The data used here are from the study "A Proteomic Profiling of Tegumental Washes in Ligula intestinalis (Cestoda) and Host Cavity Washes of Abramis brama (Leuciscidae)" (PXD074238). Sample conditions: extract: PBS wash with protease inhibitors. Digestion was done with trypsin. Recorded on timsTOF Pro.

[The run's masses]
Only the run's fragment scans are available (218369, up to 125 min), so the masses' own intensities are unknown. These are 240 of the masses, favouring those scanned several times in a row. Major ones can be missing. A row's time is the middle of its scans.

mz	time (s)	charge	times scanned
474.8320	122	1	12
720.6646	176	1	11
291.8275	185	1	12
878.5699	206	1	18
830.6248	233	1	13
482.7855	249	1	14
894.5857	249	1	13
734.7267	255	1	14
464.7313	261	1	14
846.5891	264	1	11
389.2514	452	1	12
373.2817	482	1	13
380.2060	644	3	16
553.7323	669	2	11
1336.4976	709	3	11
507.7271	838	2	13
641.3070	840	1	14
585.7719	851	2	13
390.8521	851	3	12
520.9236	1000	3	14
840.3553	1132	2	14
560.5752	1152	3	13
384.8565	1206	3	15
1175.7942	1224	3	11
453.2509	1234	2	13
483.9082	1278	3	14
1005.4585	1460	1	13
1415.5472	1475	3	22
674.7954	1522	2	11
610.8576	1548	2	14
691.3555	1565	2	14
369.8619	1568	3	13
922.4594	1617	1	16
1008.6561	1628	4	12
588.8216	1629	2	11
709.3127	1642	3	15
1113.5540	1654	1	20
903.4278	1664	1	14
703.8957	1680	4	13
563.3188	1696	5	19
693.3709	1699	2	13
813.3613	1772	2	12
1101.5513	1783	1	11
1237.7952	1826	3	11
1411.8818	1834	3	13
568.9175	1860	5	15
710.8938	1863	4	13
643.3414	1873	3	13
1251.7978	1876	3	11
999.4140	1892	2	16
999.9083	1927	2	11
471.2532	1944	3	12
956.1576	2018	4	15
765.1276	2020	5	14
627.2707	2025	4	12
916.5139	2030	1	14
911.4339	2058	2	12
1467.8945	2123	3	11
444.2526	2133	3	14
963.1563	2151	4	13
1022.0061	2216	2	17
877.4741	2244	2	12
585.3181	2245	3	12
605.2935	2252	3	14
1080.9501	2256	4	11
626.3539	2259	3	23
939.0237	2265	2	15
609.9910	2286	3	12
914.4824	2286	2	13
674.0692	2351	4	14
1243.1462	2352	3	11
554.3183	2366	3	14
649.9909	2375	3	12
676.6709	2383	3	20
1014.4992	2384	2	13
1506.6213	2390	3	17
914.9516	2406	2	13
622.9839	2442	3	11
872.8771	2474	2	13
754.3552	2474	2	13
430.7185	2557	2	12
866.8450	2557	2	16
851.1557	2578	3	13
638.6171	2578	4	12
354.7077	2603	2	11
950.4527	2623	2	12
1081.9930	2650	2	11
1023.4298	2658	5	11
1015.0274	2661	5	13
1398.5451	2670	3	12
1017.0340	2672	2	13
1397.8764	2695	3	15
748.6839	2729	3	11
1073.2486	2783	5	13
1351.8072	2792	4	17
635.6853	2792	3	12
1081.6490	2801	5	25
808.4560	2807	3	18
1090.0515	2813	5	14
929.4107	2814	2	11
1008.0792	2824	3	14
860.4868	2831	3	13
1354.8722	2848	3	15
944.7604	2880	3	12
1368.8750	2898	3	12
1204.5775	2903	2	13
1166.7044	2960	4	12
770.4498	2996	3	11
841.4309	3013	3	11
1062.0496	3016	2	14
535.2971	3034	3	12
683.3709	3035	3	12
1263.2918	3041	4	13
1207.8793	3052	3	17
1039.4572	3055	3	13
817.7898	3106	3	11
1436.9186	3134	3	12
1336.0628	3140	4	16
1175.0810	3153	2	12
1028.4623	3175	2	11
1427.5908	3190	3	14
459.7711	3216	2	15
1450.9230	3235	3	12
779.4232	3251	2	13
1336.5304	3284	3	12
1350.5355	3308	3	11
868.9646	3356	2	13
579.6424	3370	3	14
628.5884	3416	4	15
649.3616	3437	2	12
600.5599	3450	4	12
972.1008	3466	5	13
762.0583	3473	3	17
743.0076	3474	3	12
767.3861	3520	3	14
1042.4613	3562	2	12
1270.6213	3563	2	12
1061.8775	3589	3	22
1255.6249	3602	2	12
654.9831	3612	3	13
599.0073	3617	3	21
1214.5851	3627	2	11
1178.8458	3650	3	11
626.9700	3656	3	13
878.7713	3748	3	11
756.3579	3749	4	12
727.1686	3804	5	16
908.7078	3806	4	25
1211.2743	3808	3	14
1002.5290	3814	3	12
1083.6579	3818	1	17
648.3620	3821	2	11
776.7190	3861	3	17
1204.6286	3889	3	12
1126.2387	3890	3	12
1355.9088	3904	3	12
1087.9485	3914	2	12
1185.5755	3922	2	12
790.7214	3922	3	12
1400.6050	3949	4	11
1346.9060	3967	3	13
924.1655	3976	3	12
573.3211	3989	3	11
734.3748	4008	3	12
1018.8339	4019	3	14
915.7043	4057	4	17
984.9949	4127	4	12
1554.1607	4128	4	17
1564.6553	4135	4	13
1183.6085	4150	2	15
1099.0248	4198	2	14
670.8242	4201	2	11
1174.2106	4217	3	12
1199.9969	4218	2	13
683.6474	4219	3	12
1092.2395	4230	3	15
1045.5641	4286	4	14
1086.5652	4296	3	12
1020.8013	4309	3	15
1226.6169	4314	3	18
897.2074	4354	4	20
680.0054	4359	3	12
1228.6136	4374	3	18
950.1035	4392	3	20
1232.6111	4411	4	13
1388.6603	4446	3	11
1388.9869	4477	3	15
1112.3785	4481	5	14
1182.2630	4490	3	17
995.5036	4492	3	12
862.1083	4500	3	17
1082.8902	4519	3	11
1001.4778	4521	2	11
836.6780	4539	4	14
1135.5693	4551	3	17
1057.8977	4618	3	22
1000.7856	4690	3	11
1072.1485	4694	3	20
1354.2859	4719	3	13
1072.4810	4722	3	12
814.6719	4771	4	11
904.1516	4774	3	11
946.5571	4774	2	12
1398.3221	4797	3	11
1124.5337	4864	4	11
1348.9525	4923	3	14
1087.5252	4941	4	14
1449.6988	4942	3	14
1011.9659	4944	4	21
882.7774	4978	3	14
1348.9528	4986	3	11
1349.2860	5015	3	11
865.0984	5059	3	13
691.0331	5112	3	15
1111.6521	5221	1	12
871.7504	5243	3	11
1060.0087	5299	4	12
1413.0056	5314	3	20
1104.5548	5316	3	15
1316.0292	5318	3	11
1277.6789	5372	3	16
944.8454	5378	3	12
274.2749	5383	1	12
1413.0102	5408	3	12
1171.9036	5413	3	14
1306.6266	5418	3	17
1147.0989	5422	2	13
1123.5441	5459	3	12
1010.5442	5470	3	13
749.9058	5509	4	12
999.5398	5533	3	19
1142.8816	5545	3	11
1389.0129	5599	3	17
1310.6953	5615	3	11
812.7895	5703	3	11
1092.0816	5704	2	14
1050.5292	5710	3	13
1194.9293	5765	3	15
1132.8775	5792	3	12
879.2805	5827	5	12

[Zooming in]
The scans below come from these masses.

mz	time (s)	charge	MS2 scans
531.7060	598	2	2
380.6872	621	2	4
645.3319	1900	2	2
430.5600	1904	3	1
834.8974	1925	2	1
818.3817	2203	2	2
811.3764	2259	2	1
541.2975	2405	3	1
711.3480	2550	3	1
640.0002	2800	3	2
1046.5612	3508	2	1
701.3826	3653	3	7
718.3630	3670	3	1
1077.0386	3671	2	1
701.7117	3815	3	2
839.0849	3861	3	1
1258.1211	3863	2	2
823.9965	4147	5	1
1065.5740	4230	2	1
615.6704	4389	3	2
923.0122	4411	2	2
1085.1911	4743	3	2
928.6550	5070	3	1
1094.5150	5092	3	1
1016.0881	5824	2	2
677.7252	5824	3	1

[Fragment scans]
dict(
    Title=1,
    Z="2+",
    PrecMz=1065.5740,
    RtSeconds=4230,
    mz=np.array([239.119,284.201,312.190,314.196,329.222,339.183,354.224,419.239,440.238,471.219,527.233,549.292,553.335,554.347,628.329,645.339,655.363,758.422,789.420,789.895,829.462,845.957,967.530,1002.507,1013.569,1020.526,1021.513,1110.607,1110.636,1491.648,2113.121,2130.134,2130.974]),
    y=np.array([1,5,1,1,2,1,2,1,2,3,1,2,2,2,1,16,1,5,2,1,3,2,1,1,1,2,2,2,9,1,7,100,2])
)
Fragment matches:
* 419.239 = y3
* 645.339 = y5
* 758.422 = y6
* 829.462 = y7
* 1013.569 = y9
* 1110.636 = y10
* 789.420 = y14(2+)
* 845.957 = y15(2+)
* 312.190 = b3
* 553.335 = b5
* 1020.526 = b9
* 1002.507 = b9-18
* 284.201 = a3
* 2130.134 = p
* 471.219 = QLND internal
Best match: (fo)-VAIQLNDTHPALAIPELMR
Reliability: very likely
Other contenders: none

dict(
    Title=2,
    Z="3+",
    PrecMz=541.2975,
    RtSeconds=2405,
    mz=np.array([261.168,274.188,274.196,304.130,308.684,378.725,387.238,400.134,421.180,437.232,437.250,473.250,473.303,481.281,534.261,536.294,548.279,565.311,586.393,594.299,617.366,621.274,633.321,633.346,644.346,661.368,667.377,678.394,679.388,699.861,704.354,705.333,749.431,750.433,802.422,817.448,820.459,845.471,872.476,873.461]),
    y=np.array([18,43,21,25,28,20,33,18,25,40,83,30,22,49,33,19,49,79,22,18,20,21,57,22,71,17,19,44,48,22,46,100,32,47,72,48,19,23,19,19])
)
Fragment matches:
* 274.188 = y2
* 437.250 = y3
* 565.311 = y4
* 678.394 = y5
* 749.431 = y6
* 820.459 = y7
* 481.281 = b5
* 644.346 = b6
* 802.422 = b8
* 873.461 = b9
* 437.232 = b9(2+)
* 548.279 = y4-17
* 661.368 = y5-17
* 667.377 = y12-18(2+)
Best match: GGRPLYTGAALQYVR
Reliability: near certain
Other contenders: none

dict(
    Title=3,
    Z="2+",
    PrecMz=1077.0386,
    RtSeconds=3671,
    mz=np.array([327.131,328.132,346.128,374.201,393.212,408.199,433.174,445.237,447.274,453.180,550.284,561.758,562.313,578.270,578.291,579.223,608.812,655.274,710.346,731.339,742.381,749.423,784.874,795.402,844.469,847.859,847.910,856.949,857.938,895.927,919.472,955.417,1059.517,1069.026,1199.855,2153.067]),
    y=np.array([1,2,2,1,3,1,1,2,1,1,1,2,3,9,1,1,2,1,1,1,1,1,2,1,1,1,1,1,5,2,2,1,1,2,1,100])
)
Fragment matches:
* 562.313 = y6
* 919.472 = y10
* 328.132 = b3
* 578.270 = b5
* 374.201 = y4-18
* 445.237 = y5-18
* 847.910 = y17-18(2+)
Best match: C(pyrocam)LAIHPDMVTIATGQVAGTSK
Reliability: toss-up
Other contenders: none

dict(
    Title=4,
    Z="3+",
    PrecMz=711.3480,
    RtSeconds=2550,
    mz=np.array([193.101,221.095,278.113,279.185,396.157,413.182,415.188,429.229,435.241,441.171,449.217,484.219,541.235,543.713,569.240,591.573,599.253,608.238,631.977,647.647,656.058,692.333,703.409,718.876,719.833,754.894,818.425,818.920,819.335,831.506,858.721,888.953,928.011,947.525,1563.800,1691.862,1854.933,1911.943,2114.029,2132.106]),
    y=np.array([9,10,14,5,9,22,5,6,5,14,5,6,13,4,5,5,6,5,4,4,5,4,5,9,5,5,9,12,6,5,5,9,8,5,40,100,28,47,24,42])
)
Fragment matches:
* 703.409 = y7
* 831.506 = y8
* 1563.800 = y16
* 1691.862 = y18
* 1854.933 = y19
* 1911.943 = y20
* 221.095 = b2
* 278.113 = b3
* 441.171 = b4
* 569.240 = b6
* 608.238 = b7-18
* 193.101 = a2
* 413.182 = a4
Best match: GYGYGAGAGTLSMDKGESLGIK
Reliability: very likely
Other contenders: none

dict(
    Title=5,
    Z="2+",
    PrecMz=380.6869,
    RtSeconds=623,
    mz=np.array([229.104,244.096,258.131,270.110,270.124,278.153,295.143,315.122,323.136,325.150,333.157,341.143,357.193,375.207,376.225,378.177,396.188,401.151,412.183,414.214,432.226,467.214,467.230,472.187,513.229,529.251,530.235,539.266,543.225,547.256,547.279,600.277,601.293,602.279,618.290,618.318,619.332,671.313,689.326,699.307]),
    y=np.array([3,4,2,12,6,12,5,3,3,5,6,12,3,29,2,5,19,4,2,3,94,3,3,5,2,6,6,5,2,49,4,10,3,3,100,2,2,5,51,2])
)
Fragment matches:
* 278.153 = y2
* 375.207 = y3
* 432.226 = y4
* 547.256 = y5
* 618.290 = y6
* 689.326 = y7
* 357.193 = y3-18
* 414.214 = y4-18
* 529.251 = y5-18
* 530.235 = y5-17
* 600.277 = y6-18
* 671.313 = y7-18
* 270.110 = DGP internal
* 341.143 = ADGP internal
* 401.151 = DGPM internal
Best match: AAADGPMK
Reliability: near certain
Other contenders: none

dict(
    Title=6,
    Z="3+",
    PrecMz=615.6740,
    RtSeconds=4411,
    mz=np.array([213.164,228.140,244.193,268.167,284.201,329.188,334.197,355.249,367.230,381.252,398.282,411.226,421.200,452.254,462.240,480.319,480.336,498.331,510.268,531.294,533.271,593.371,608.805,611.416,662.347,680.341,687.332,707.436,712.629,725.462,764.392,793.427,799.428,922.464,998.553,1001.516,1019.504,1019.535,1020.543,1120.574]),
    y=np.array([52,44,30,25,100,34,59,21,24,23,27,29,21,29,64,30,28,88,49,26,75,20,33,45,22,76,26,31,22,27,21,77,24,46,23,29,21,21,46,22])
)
Fragment matches:
* 462.240 = y3
* 533.271 = y4
* 680.341 = y5
* 793.427 = y6
* 922.464 = y7
* 1019.535 = y8
* 510.268 = y8(2+)
* 1120.574 = y9
* 213.164 = b2
* 284.201 = b3
* 498.331 = b5
* 611.416 = b6
* 725.462 = b7
* 1001.516 = y8-18
* 608.805 = y10-18(2+)
* 480.319 = b5-18
* 707.436 = b7-18
Best match: LVAITLNTPELFAEWK
Reliability: near certain
Other contenders: none

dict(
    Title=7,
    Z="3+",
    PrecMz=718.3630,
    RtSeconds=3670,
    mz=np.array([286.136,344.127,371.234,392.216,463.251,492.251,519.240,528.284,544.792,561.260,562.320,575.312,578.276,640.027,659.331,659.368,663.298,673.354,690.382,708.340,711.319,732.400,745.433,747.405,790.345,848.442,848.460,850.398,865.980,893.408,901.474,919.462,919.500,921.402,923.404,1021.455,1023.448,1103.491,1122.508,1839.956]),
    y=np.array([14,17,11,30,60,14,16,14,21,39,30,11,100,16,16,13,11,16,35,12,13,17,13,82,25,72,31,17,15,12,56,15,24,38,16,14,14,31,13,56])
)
Fragment matches:
* 392.216 = y4
* 463.251 = y5
* 562.320 = y6
* 690.382 = y7
* 747.405 = y8
* 848.442 = y9
* 919.500 = y10
* 578.276 = b5
* 790.345 = b7
* 921.402 = b8
* 561.260 = b10(2+)
* 673.354 = y7-17
* 901.474 = y10-18
* 1103.491 = b10-18
* 893.408 = a8
* 344.127 = PDM internal
Best match: C(pyrocam)LAIHPDMVTIATGQVAGTSK
Reliability: likely
Other contenders: none

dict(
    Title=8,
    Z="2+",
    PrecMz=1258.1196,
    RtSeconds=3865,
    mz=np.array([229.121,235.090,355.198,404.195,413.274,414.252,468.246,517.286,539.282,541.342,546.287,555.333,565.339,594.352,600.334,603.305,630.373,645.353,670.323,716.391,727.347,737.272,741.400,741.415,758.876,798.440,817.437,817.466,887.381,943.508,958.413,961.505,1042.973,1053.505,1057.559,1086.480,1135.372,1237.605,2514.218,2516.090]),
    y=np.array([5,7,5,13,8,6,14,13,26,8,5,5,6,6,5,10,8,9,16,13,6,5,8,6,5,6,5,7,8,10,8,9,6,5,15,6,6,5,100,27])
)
Fragment matches:
* 468.246 = y4
* 539.282 = y5
* 670.323 = y6
* 727.347 = y7
* 887.381 = y8
* 958.413 = y9
* 1086.480 = y11
* 1042.973 = y22(2+)
* 546.287 = b5
* 645.353 = b6
* 716.391 = b7
* 817.437 = b8
* 961.505 = b10
Best match: LAFVDVATGSLGQGLGAAC(cam)GMAYTGK
Reliability: near certain
Other contenders: none

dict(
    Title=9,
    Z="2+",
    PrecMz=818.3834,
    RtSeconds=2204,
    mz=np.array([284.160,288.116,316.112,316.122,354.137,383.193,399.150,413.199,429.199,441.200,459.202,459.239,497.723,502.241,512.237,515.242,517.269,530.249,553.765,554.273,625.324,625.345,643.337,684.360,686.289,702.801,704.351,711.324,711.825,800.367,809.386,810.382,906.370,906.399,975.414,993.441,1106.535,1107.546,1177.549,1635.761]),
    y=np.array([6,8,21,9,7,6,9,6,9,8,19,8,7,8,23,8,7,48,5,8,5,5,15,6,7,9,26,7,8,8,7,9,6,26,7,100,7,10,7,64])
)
Fragment matches:
* 459.239 = y3
* 704.351 = y6
* 906.399 = y8
* 993.441 = y9
* 1106.535 = y10
* 553.765 = y10(2+)
* 1177.549 = y11
* 459.202 = b4
* 530.249 = b5
* 643.337 = b6
* 975.414 = y9-18
* 441.200 = b4-18
* 512.237 = b5-18
* 625.324 = b6-18
* 809.386 = p-18(2+)
* 1635.761 = p
* 1107.546 = y10+i
Best match: SLED(me)ALSSDTSGHFR
Reliability: long shot
Other contenders: SLE(me)DALSSDTSGHFR (long shot)
Same sequence; the site is what is uncertain.

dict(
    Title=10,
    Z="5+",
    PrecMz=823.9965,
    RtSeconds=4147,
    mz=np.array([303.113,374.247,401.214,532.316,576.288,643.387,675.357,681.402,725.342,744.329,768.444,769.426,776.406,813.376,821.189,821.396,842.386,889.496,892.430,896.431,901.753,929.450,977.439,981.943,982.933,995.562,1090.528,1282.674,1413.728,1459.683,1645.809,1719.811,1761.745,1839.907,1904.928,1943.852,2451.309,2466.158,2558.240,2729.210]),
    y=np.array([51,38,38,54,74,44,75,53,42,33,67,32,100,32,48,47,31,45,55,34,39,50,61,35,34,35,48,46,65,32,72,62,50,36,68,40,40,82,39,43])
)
Fragment matches:
* 374.247 = y3
* 681.402 = y6
* 768.444 = y7
* 995.562 = y9
* 1282.674 = y12
* 1413.728 = y13
* 896.431 = y16(2+)
* 1904.928 = y17
* 1645.809 = y30(2+)
* 303.113 = b3
* 1761.745 = b16
* 901.753 = b24(3+)
* 1943.852 = b18-18
Best match: GMNTFQFRPHC(cam)GEAGAVTHLLAC(cam)FMTADNISHGLNLK
Reliability: very likely
Other contenders: none

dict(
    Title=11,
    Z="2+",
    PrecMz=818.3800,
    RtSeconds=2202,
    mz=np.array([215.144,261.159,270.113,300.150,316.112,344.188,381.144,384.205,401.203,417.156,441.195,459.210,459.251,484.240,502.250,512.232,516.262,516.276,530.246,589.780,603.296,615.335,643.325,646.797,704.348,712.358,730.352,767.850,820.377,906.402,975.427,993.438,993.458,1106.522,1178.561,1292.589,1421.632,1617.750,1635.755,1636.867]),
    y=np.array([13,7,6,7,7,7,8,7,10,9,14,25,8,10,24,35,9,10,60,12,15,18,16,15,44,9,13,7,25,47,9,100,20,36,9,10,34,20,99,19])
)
Fragment matches: no assignments
Best match: no reliable match

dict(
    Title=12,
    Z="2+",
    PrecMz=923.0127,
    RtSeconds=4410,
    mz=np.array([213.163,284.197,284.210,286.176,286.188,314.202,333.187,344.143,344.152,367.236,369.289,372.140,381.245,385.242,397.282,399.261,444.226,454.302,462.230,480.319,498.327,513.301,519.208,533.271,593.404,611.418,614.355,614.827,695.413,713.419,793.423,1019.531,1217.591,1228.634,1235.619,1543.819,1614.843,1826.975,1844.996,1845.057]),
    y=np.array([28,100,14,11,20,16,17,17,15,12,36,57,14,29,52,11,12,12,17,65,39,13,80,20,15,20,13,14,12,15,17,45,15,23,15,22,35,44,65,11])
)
Same neutral mass as scan 6, in a different charge state and at about the same time. Shared peaks include scan 6's b2, b3, b5, b6, y3, y4, y6 and y8.
Fragment matches:
* 333.187 = y2
* 462.230 = y3
* 533.271 = y4
* 793.423 = y6
* 1019.531 = y8
* 213.163 = b2
* 284.197 = b3
* 397.282 = b4
* 498.327 = b5
* 611.418 = b6
* 444.226 = y3-18
* 1217.591 = y10-17
* 1543.819 = y13-18
* 1614.843 = y14-18
* 480.319 = b5-18
* 593.404 = b6-18
* 369.289 = a4
* 286.176 = AIT internal
* 385.242 = VAIT internal
* 399.261 = AITL internal
Best match: LVAITLNTPELFAEWK
Reliability: near certain
Other contenders: none

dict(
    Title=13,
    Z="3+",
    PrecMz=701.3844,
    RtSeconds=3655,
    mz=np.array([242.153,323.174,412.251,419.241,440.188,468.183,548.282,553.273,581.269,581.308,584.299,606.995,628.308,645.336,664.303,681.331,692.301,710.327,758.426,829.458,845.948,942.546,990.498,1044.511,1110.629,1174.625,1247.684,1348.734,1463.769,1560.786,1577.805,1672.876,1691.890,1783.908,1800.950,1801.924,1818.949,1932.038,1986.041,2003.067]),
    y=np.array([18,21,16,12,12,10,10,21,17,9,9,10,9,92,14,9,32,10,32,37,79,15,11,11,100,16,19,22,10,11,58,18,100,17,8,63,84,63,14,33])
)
Compared with scan 1, this peptide measures about 28.00 Da lighter. Recurring here: scan 1's y3, y5, y6, y7, y10 and y15(2+).
Fragment matches:
* 419.241 = y3
* 548.282 = y4
* 645.336 = y5
* 323.174 = y5(2+)
* 758.426 = y6
* 829.458 = y7
* 942.546 = y8
* 1110.629 = y10
* 1247.684 = y11
* 1348.734 = y12
* 1463.769 = y13
* 1577.805 = y14
* 845.948 = y15(2+)
* 1818.949 = y16
* 1932.038 = y17
* 2003.067 = y18
* 412.251 = b4
* 628.308 = y5-17
* 1560.786 = y14-17
* 1672.876 = y15-18
* 1800.950 = y16-18
* 1801.924 = y16-17
* 1986.041 = y18-17
* 468.183 = NDTH internal
Best match: VAIQLNDTHPALAIPELMR
Reliability: near certain
Other contenders: none

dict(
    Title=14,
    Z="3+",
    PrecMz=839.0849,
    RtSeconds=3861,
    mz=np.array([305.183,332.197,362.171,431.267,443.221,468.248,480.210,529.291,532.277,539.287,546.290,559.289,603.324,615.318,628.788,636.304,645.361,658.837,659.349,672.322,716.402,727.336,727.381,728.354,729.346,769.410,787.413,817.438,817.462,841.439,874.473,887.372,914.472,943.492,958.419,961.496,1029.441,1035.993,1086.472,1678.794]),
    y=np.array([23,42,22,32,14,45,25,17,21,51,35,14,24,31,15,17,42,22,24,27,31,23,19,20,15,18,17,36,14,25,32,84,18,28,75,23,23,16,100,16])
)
The same neutral mass as scan 8, at another charge and at about the same time. Recurring here: scan 8's b8, b10, y4, y5, y7, y8, y9 and y11.
Fragment matches:
* 305.183 = y3
* 468.248 = y4
* 539.287 = y5
* 727.336 = y7
* 887.372 = y8
* 958.419 = y9
* 1029.441 = y10
* 1086.472 = y11
* 628.788 = y13(2+)
* 332.197 = b3
* 431.267 = b4
* 546.290 = b5
* 645.361 = b6
* 716.402 = b7
* 817.438 = b8
* 874.473 = b9
* 961.496 = b10
* 943.492 = b10-18
* 362.171 = FVD internal
Best match: LAFVDVATGSLGQGLGAAC(cam)GMAYTGK
Reliability: near certain
Other contenders: none

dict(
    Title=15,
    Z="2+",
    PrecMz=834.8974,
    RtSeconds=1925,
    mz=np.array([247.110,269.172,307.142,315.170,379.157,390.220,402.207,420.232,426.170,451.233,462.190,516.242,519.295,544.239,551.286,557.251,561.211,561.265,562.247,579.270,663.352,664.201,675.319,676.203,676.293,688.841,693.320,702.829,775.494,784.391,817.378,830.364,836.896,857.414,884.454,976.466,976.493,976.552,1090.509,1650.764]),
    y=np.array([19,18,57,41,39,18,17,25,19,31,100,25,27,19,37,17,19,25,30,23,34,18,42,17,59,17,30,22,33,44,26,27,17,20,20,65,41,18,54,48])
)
Fragment matches:
* 307.142 = y2
* 420.232 = y3
* 519.295 = y4
* 663.352 = y6
* 976.466 = y9
* 1090.509 = y10
* 702.829 = y13(2+)
* 379.157 = b3
* 579.270 = b5
* 693.320 = b6
* 247.110 = b2-18
* 462.190 = b4-18
* 561.265 = b5-18
* 562.247 = b5-17
* 675.319 = b6-18
* 676.293 = b6-17
* 557.251 = PTDGSV internal
Best match: TYNTVNPTDGSVIC(cam)K
Reliability: near certain
Other contenders: none

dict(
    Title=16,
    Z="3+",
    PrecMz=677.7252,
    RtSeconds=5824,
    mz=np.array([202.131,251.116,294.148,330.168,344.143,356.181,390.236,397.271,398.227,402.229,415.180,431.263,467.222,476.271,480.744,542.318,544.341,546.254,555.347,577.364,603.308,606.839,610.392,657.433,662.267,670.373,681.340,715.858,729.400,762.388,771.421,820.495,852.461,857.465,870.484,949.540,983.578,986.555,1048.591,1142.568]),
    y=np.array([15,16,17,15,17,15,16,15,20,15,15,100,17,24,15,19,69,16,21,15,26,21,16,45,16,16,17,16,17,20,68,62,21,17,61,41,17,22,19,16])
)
Fragment matches:
* 431.263 = y4
* 544.341 = y5
* 657.433 = y6
* 820.495 = y7
* 949.540 = y8
* 1048.591 = y9
* 555.347 = b5
* 771.421 = b7
* 870.484 = b8
* 983.578 = b9
* 402.229 = y7-17(2+)
* 330.168 = LTD internal
* 390.236 = YLL internal
Best match: LLSQLTDVIVEYLLGQVK
Reliability: near certain
Other contenders: none

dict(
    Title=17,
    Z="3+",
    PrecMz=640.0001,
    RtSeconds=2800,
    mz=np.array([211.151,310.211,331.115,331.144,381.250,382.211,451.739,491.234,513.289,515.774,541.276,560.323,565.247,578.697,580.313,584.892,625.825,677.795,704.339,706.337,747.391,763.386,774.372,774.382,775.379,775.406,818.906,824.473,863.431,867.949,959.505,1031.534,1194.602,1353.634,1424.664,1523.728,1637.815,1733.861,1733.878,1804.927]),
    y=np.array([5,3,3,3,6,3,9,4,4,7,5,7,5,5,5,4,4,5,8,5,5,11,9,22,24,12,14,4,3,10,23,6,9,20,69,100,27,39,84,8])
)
Fragment matches:
* 774.372 = y6
* 451.739 = y7(2+)
* 515.774 = y9(2+)
* 1353.634 = y11
* 1424.664 = y12
* 1523.728 = y13
* 818.906 = y14(2+)
* 1733.861 = y15
* 1804.927 = y16
* 959.505 = b9
* 863.431 = b16-18(2+)
* 310.211 = PIV internal
* 331.144 = VAC(cam) internal
* 381.250 = APIV internal
Best match: LAPIVAC(cam)YAGKPEMLEK(fo)
Reliability: toss-up
Other contenders: none

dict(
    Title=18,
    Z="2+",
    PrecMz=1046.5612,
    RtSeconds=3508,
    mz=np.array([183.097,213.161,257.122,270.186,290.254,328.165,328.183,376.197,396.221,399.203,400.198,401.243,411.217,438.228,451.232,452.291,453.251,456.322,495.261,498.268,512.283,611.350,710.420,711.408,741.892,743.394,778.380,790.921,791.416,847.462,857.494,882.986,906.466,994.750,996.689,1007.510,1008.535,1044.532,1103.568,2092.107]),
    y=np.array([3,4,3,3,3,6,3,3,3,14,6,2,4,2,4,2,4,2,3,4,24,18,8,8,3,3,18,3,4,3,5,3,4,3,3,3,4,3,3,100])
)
Fragment matches:
* 451.232 = y3
* 778.380 = y6
* 906.466 = y7
* 1007.510 = y8
* 790.921 = y13(2+)
* 847.462 = y14(2+)
* 882.986 = y15(2+)
* 257.122 = b3
* 328.165 = b4
* 399.203 = b5
* 512.283 = b6
* 611.350 = b7
* 710.420 = b8
* 857.494 = b9
* 1103.568 = y9-17
* 495.261 = b6-17
* 2092.107 = p
* 213.161 = IV internal
Best match: GAQAAIVVFDITKPETFER
Reliability: near certain
Other contenders: none

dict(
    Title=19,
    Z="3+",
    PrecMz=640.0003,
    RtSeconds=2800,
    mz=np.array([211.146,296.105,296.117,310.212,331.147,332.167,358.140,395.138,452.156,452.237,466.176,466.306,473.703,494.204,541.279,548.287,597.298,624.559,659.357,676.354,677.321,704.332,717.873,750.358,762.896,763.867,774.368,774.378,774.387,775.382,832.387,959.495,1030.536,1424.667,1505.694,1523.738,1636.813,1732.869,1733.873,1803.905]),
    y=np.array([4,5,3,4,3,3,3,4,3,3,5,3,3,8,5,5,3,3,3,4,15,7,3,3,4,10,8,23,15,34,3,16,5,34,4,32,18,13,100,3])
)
Fragment matches:
* 677.321 = y5
* 774.368 = y6
* 1030.536 = y9
* 597.298 = y10(2+)
* 1424.667 = y12
* 1523.738 = y13
* 1636.813 = y14
* 1733.873 = y15
* 959.495 = b9
* 1505.694 = y13-18
* 211.146 = PI internal
* 310.212 = PIV internal
* 331.147 = VAC(cam) internal
* 395.138 = AC(cam)Y internal
* 466.176 = AC(cam)YA internal
* 541.279 = PIVAC(cam) internal
Best match: LAPIVAC(cam)YAGKPEMLEK(fo)
Reliability: long shot
Other contenders: none

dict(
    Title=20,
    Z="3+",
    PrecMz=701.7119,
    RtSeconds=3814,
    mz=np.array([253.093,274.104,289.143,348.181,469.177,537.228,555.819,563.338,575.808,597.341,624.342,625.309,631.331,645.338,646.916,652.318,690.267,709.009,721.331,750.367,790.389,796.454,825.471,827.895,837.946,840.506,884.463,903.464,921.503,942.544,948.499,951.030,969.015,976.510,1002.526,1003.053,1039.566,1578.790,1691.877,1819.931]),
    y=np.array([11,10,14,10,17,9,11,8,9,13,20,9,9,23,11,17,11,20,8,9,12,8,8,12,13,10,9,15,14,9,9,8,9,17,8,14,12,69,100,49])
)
Against scan 13, the neutral mass is about 0.98 Da heavier. The peaks in common include scan 13's y5 and y8. Shifted by that mass: that scan's y14 to 1578.790, y16 to 1819.931.
Fragment matches:
* 645.338 = y5
* 942.544 = y8
* 555.819 = y10(2+)
* 624.342 = y11(2+)
* 1578.790 = y14
* 1691.877 = y15
* 1819.931 = y16
* 1002.526 = y18(2+)
Best match: VAIQLN(deam)DTHPALAIPELMR
Reliability: likely
Other contenders: VAIQ(deam)LNDTHPALAIPELMR (long shot)
Same sequence; the site is what is uncertain.

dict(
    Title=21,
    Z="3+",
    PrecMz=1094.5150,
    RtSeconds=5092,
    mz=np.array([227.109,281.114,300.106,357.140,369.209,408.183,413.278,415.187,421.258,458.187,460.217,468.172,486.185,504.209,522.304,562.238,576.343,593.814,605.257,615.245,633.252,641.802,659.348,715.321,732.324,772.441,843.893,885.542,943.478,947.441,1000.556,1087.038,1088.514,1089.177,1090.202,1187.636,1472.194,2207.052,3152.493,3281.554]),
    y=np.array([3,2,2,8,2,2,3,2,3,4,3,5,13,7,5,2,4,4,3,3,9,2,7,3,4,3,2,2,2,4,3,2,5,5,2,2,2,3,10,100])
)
Fragment matches:
* 421.258 = y3
* 522.304 = y4
* 772.441 = y6
* 885.542 = y7
* 1000.556 = y8
* 593.814 = y10(2+)
* 2207.052 = y19
* 3152.493 = y28
* 486.185 = b5
* 633.252 = b6
* 732.324 = b7
* 468.172 = b5-18
* 615.245 = b6-18
* 715.321 = b14-17(2+)
* 1472.194 = b27-17(2+)
* 458.187 = a5
* 605.257 = a6
* 1088.514 = p-18(3+)
* 3281.554 = p
* 357.140 = PSGD internal
* 504.209 = PSGDF internal
Best match: (fo)-TPSGDFVTLEEGKGDLEEYGEDLLHTVFR
Reliability: long shot
Other contenders: none

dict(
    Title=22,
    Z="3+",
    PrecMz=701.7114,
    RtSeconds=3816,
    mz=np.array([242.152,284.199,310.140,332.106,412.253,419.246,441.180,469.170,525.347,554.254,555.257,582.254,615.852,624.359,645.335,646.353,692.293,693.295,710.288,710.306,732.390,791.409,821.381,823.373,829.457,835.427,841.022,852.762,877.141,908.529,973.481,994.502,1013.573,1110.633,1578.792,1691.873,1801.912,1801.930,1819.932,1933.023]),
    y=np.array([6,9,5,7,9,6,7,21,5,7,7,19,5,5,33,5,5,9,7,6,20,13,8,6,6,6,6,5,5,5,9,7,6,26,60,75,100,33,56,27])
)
Against scan 13, this peptide measures about 0.98 Da heavier. The peaks in common include scan 13's b4, y3, y5, y7 and y10. Moved by the same mass: that scan's y14 to 1578.792, y16 to 1819.932, y17 to 1933.023.
Fragment matches:
* 419.246 = y3
* 645.335 = y5
* 829.457 = y7
* 1013.573 = y9
* 1110.633 = y10
* 624.359 = y11(2+)
* 732.390 = y13(2+)
* 1578.792 = y14
* 1691.873 = y15
* 1819.932 = y16
* 1933.023 = y17
* 284.199 = b3
* 412.253 = b4
* 525.347 = b5
* 1801.930 = y16-18
* 332.106 = N(deam)DT internal
* 469.170 = N(deam)DTH internal
Best match: VAIQLN(deam)DTHPALAIPELMR
Reliability: very likely
Other contenders: none

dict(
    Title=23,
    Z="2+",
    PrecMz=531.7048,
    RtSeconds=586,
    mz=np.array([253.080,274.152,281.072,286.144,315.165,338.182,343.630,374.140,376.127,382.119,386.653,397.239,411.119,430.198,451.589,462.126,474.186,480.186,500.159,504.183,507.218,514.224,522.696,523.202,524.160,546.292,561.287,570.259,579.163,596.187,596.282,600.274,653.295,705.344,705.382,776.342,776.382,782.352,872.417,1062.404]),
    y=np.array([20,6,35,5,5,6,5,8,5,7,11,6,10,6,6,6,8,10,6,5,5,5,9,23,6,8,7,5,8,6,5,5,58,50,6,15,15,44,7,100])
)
Fragment matches:
* 338.182 = y2
* 596.282 = y5
* 653.295 = y6
* 782.352 = y7
* 281.072 = b2
* 524.160 = b5
* 253.080 = a2
* 382.119 = a3
* 522.696 = p-18(2+)
* 523.202 = p-17(2+)
Best match: C(pyrocam)HEGGNSYR
Reliability: likely
Other contenders: none

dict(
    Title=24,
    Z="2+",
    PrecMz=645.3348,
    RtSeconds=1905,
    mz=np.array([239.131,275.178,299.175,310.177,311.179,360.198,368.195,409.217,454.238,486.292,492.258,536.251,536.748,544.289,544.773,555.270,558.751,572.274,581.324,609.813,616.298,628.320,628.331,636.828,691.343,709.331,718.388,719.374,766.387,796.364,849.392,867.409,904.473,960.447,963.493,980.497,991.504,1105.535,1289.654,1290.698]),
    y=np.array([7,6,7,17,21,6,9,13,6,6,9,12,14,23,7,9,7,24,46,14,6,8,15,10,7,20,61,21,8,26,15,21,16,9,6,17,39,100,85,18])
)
Fragment matches:
* 310.177 = y2
* 581.324 = y5
* 718.388 = y6
* 904.473 = y7
* 991.504 = y8
* 1105.535 = y9
* 609.813 = y10(2+)
* 299.175 = b3
* 572.274 = b5
* 709.331 = b6
* 867.409 = b8
* 980.497 = b9
* 368.195 = b4-18
* 691.343 = b6-18
* 849.392 = b8-18
* 544.289 = a5
* 636.828 = p-17(2+)
* 1289.654 = p
* 409.217 = HGTI internal
Best match: ALNSWHGTIYK
Reliability: near certain
Other contenders: none

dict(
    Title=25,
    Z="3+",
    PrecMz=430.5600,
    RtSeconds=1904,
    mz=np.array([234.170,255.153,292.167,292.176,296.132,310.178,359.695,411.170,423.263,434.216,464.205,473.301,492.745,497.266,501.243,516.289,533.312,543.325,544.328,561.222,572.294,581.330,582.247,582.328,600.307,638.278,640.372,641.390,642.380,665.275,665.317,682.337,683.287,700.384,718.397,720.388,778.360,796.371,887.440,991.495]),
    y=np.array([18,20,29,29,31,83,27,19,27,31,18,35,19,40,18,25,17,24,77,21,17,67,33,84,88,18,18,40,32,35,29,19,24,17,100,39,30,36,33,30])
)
The same neutral mass as scan 24, in a different charge state and at about the same time. Shared peaks include that scan's y2, y5, y6 and y8.
Fragment matches:
* 310.178 = y2
* 423.263 = y3
* 581.330 = y5
* 718.397 = y6
* 359.695 = y6(2+)
* 991.495 = y8
* 572.294 = b5
* 434.216 = b8(2+)
* 292.167 = y2-18
* 700.384 = y6-18
* 887.440 = y7-17
Best match: ALNSWHGTIYK
Reliability: near certain
Other contenders: none

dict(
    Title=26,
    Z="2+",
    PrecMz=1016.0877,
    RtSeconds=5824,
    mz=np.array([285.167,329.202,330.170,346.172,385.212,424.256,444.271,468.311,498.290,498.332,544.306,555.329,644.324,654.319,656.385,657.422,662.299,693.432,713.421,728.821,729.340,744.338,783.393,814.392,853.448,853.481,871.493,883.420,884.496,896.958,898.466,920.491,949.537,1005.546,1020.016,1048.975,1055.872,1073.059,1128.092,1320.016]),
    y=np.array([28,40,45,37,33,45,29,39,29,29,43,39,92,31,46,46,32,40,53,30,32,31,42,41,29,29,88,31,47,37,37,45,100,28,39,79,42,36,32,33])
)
Fragment matches:
* 657.422 = y6
* 949.537 = y8
* 656.385 = b6
* 424.256 = b4-18
* 853.481 = b8-17
Best match: LLSQLTDVIVEYLLGQVK
Reliability: toss-up
Other contenders: none

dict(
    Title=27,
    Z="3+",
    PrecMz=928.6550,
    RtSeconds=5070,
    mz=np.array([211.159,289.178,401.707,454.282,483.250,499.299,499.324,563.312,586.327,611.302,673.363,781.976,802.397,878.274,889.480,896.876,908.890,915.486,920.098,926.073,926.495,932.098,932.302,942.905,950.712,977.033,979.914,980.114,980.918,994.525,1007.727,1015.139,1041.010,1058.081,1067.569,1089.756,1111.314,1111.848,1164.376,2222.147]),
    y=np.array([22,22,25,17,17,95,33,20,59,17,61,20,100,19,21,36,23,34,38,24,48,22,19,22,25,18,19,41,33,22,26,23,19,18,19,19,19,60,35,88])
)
Fragment matches: no assignments
Best match: not identified

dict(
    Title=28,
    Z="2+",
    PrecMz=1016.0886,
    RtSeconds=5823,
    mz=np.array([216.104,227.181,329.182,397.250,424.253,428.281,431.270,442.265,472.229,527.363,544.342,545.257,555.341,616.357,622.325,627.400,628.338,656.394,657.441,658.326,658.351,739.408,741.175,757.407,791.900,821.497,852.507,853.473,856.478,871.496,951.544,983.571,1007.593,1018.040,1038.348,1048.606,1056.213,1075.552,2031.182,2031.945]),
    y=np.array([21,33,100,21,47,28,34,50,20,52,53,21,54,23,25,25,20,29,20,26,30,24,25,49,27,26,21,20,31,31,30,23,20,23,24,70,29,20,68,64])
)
The same neutral mass as scan 16, in a different charge state and at about the same time. The peaks in common include scan 16's b5, b9, y4, y5, y6 and y9.
Fragment matches:
* 431.270 = y4
* 544.342 = y5
* 657.441 = y6
* 1048.606 = y9
* 442.265 = b4
* 555.341 = b5
* 656.394 = b6
* 983.571 = b9
* 424.253 = b4-18
* 853.473 = b8-17
* 1007.593 = p-17(2+)
* 329.182 = LSQ internal
Best match: LLSQLTDVIVEYLLGQVK
Reliability: very likely
Other contenders: none

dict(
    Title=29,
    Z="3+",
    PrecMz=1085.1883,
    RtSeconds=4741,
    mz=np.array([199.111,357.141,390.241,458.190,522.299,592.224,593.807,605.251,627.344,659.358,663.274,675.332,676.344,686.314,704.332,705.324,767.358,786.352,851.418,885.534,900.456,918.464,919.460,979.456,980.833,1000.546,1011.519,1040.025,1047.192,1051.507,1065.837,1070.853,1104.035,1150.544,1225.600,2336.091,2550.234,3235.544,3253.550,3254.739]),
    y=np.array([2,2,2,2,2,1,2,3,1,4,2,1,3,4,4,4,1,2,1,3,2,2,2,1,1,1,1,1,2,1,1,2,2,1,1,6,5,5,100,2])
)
Fragment matches:
* 522.299 = y4
* 659.358 = y5
* 885.534 = y7
* 1000.546 = y8
* 593.807 = y10(2+)
* 1104.035 = y19(2+)
* 2336.091 = y20
* 2550.234 = y22
* 1051.507 = y28(3+)
* 199.111 = b2
* 458.190 = b5
* 605.251 = b6
* 704.332 = b7
* 918.464 = b9
* 767.358 = b15(2+)
* 686.314 = b7-18
* 900.456 = b9-18
* 3253.550 = p
* 357.141 = PSGD internal
Best match: TPSGDFVTLEEGKGDLEEYGEDLLHTVFR
Reliability: very likely
Other contenders: none

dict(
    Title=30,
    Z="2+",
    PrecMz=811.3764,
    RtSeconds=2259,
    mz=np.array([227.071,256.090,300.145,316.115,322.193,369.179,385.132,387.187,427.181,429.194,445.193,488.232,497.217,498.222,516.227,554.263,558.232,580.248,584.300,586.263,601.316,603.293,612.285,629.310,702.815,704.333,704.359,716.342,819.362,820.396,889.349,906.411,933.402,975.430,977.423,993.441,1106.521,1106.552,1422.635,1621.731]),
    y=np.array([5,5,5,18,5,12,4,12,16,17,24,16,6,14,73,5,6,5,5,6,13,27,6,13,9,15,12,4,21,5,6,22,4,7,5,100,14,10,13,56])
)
Fragment matches:
* 322.193 = y2
* 603.293 = y5
* 704.359 = y6
* 819.362 = y7
* 906.411 = y8
* 993.441 = y9
* 497.217 = y9(2+)
* 1106.521 = y10
* 445.193 = b4
* 516.227 = b5
* 629.310 = b6
* 716.342 = b7
* 586.263 = y5-17
* 975.430 = y9-18
* 702.815 = y13-17(2+)
* 427.181 = b4-18
* 498.222 = b5-18
* 488.232 = a5
* 601.316 = a6
* 1621.731 = p
* 316.115 = EDA internal
* 387.187 = DALS internal
* 429.194 = LEDA internal
Best match: SLEDALSSDTSGHFR
Reliability: near certain
Other contenders: none

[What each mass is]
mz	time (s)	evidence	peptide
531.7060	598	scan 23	C(pyrocam)HEGGNSYR (uncertain)
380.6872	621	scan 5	AAADGPMK
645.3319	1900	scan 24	ALNSWHGTIYK
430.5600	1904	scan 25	ALNSWHGTIYK
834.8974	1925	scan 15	TYNTVNPTDGSVIC(cam)K
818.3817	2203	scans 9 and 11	SLED(me)ALSSDTSGHFR (only a guess)
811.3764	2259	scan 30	SLEDALSSDTSGHFR
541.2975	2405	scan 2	GGRPLYTGAALQYVR
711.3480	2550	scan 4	GYGYGAGAGTLSMDKGESLGIK
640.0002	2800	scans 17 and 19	LAPIVAC(cam)YAGKPEMLEK(fo) (uncertain)
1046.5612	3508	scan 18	GAQAAIVVFDITKPETFER
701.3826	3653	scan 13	VAIQLNDTHPALAIPELMR
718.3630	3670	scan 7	C(pyrocam)LAIHPDMVTIATGQVAGTSK (uncertain)
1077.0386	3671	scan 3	C(pyrocam)LAIHPDMVTIATGQVAGTSK (only a guess)
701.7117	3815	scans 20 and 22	VAIQLN(deam)DTHPALAIPELMR
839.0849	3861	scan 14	LAFVDVATGSLGQGLGAAC(cam)GMAYTGK
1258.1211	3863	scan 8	LAFVDVATGSLGQGLGAAC(cam)GMAYTGK
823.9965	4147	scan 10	GMNTFQFRPHC(cam)GEAGAVTHLLAC(cam)FMTADNISHGLNLK
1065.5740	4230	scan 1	(fo)-VAIQLNDTHPALAIPELMR
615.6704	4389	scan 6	LVAITLNTPELFAEWK
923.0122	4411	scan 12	LVAITLNTPELFAEWK
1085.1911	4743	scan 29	TPSGDFVTLEEGKGDLEEYGEDLLHTVFR
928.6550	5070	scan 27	not assigned
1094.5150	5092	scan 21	(fo)-TPSGDFVTLEEGKGDLEEYGEDLLHTVFR (only a guess)
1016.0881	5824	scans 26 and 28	LLSQLTDVIVEYLLGQVK
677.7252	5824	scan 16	LLSQLTDVIVEYLLGQVK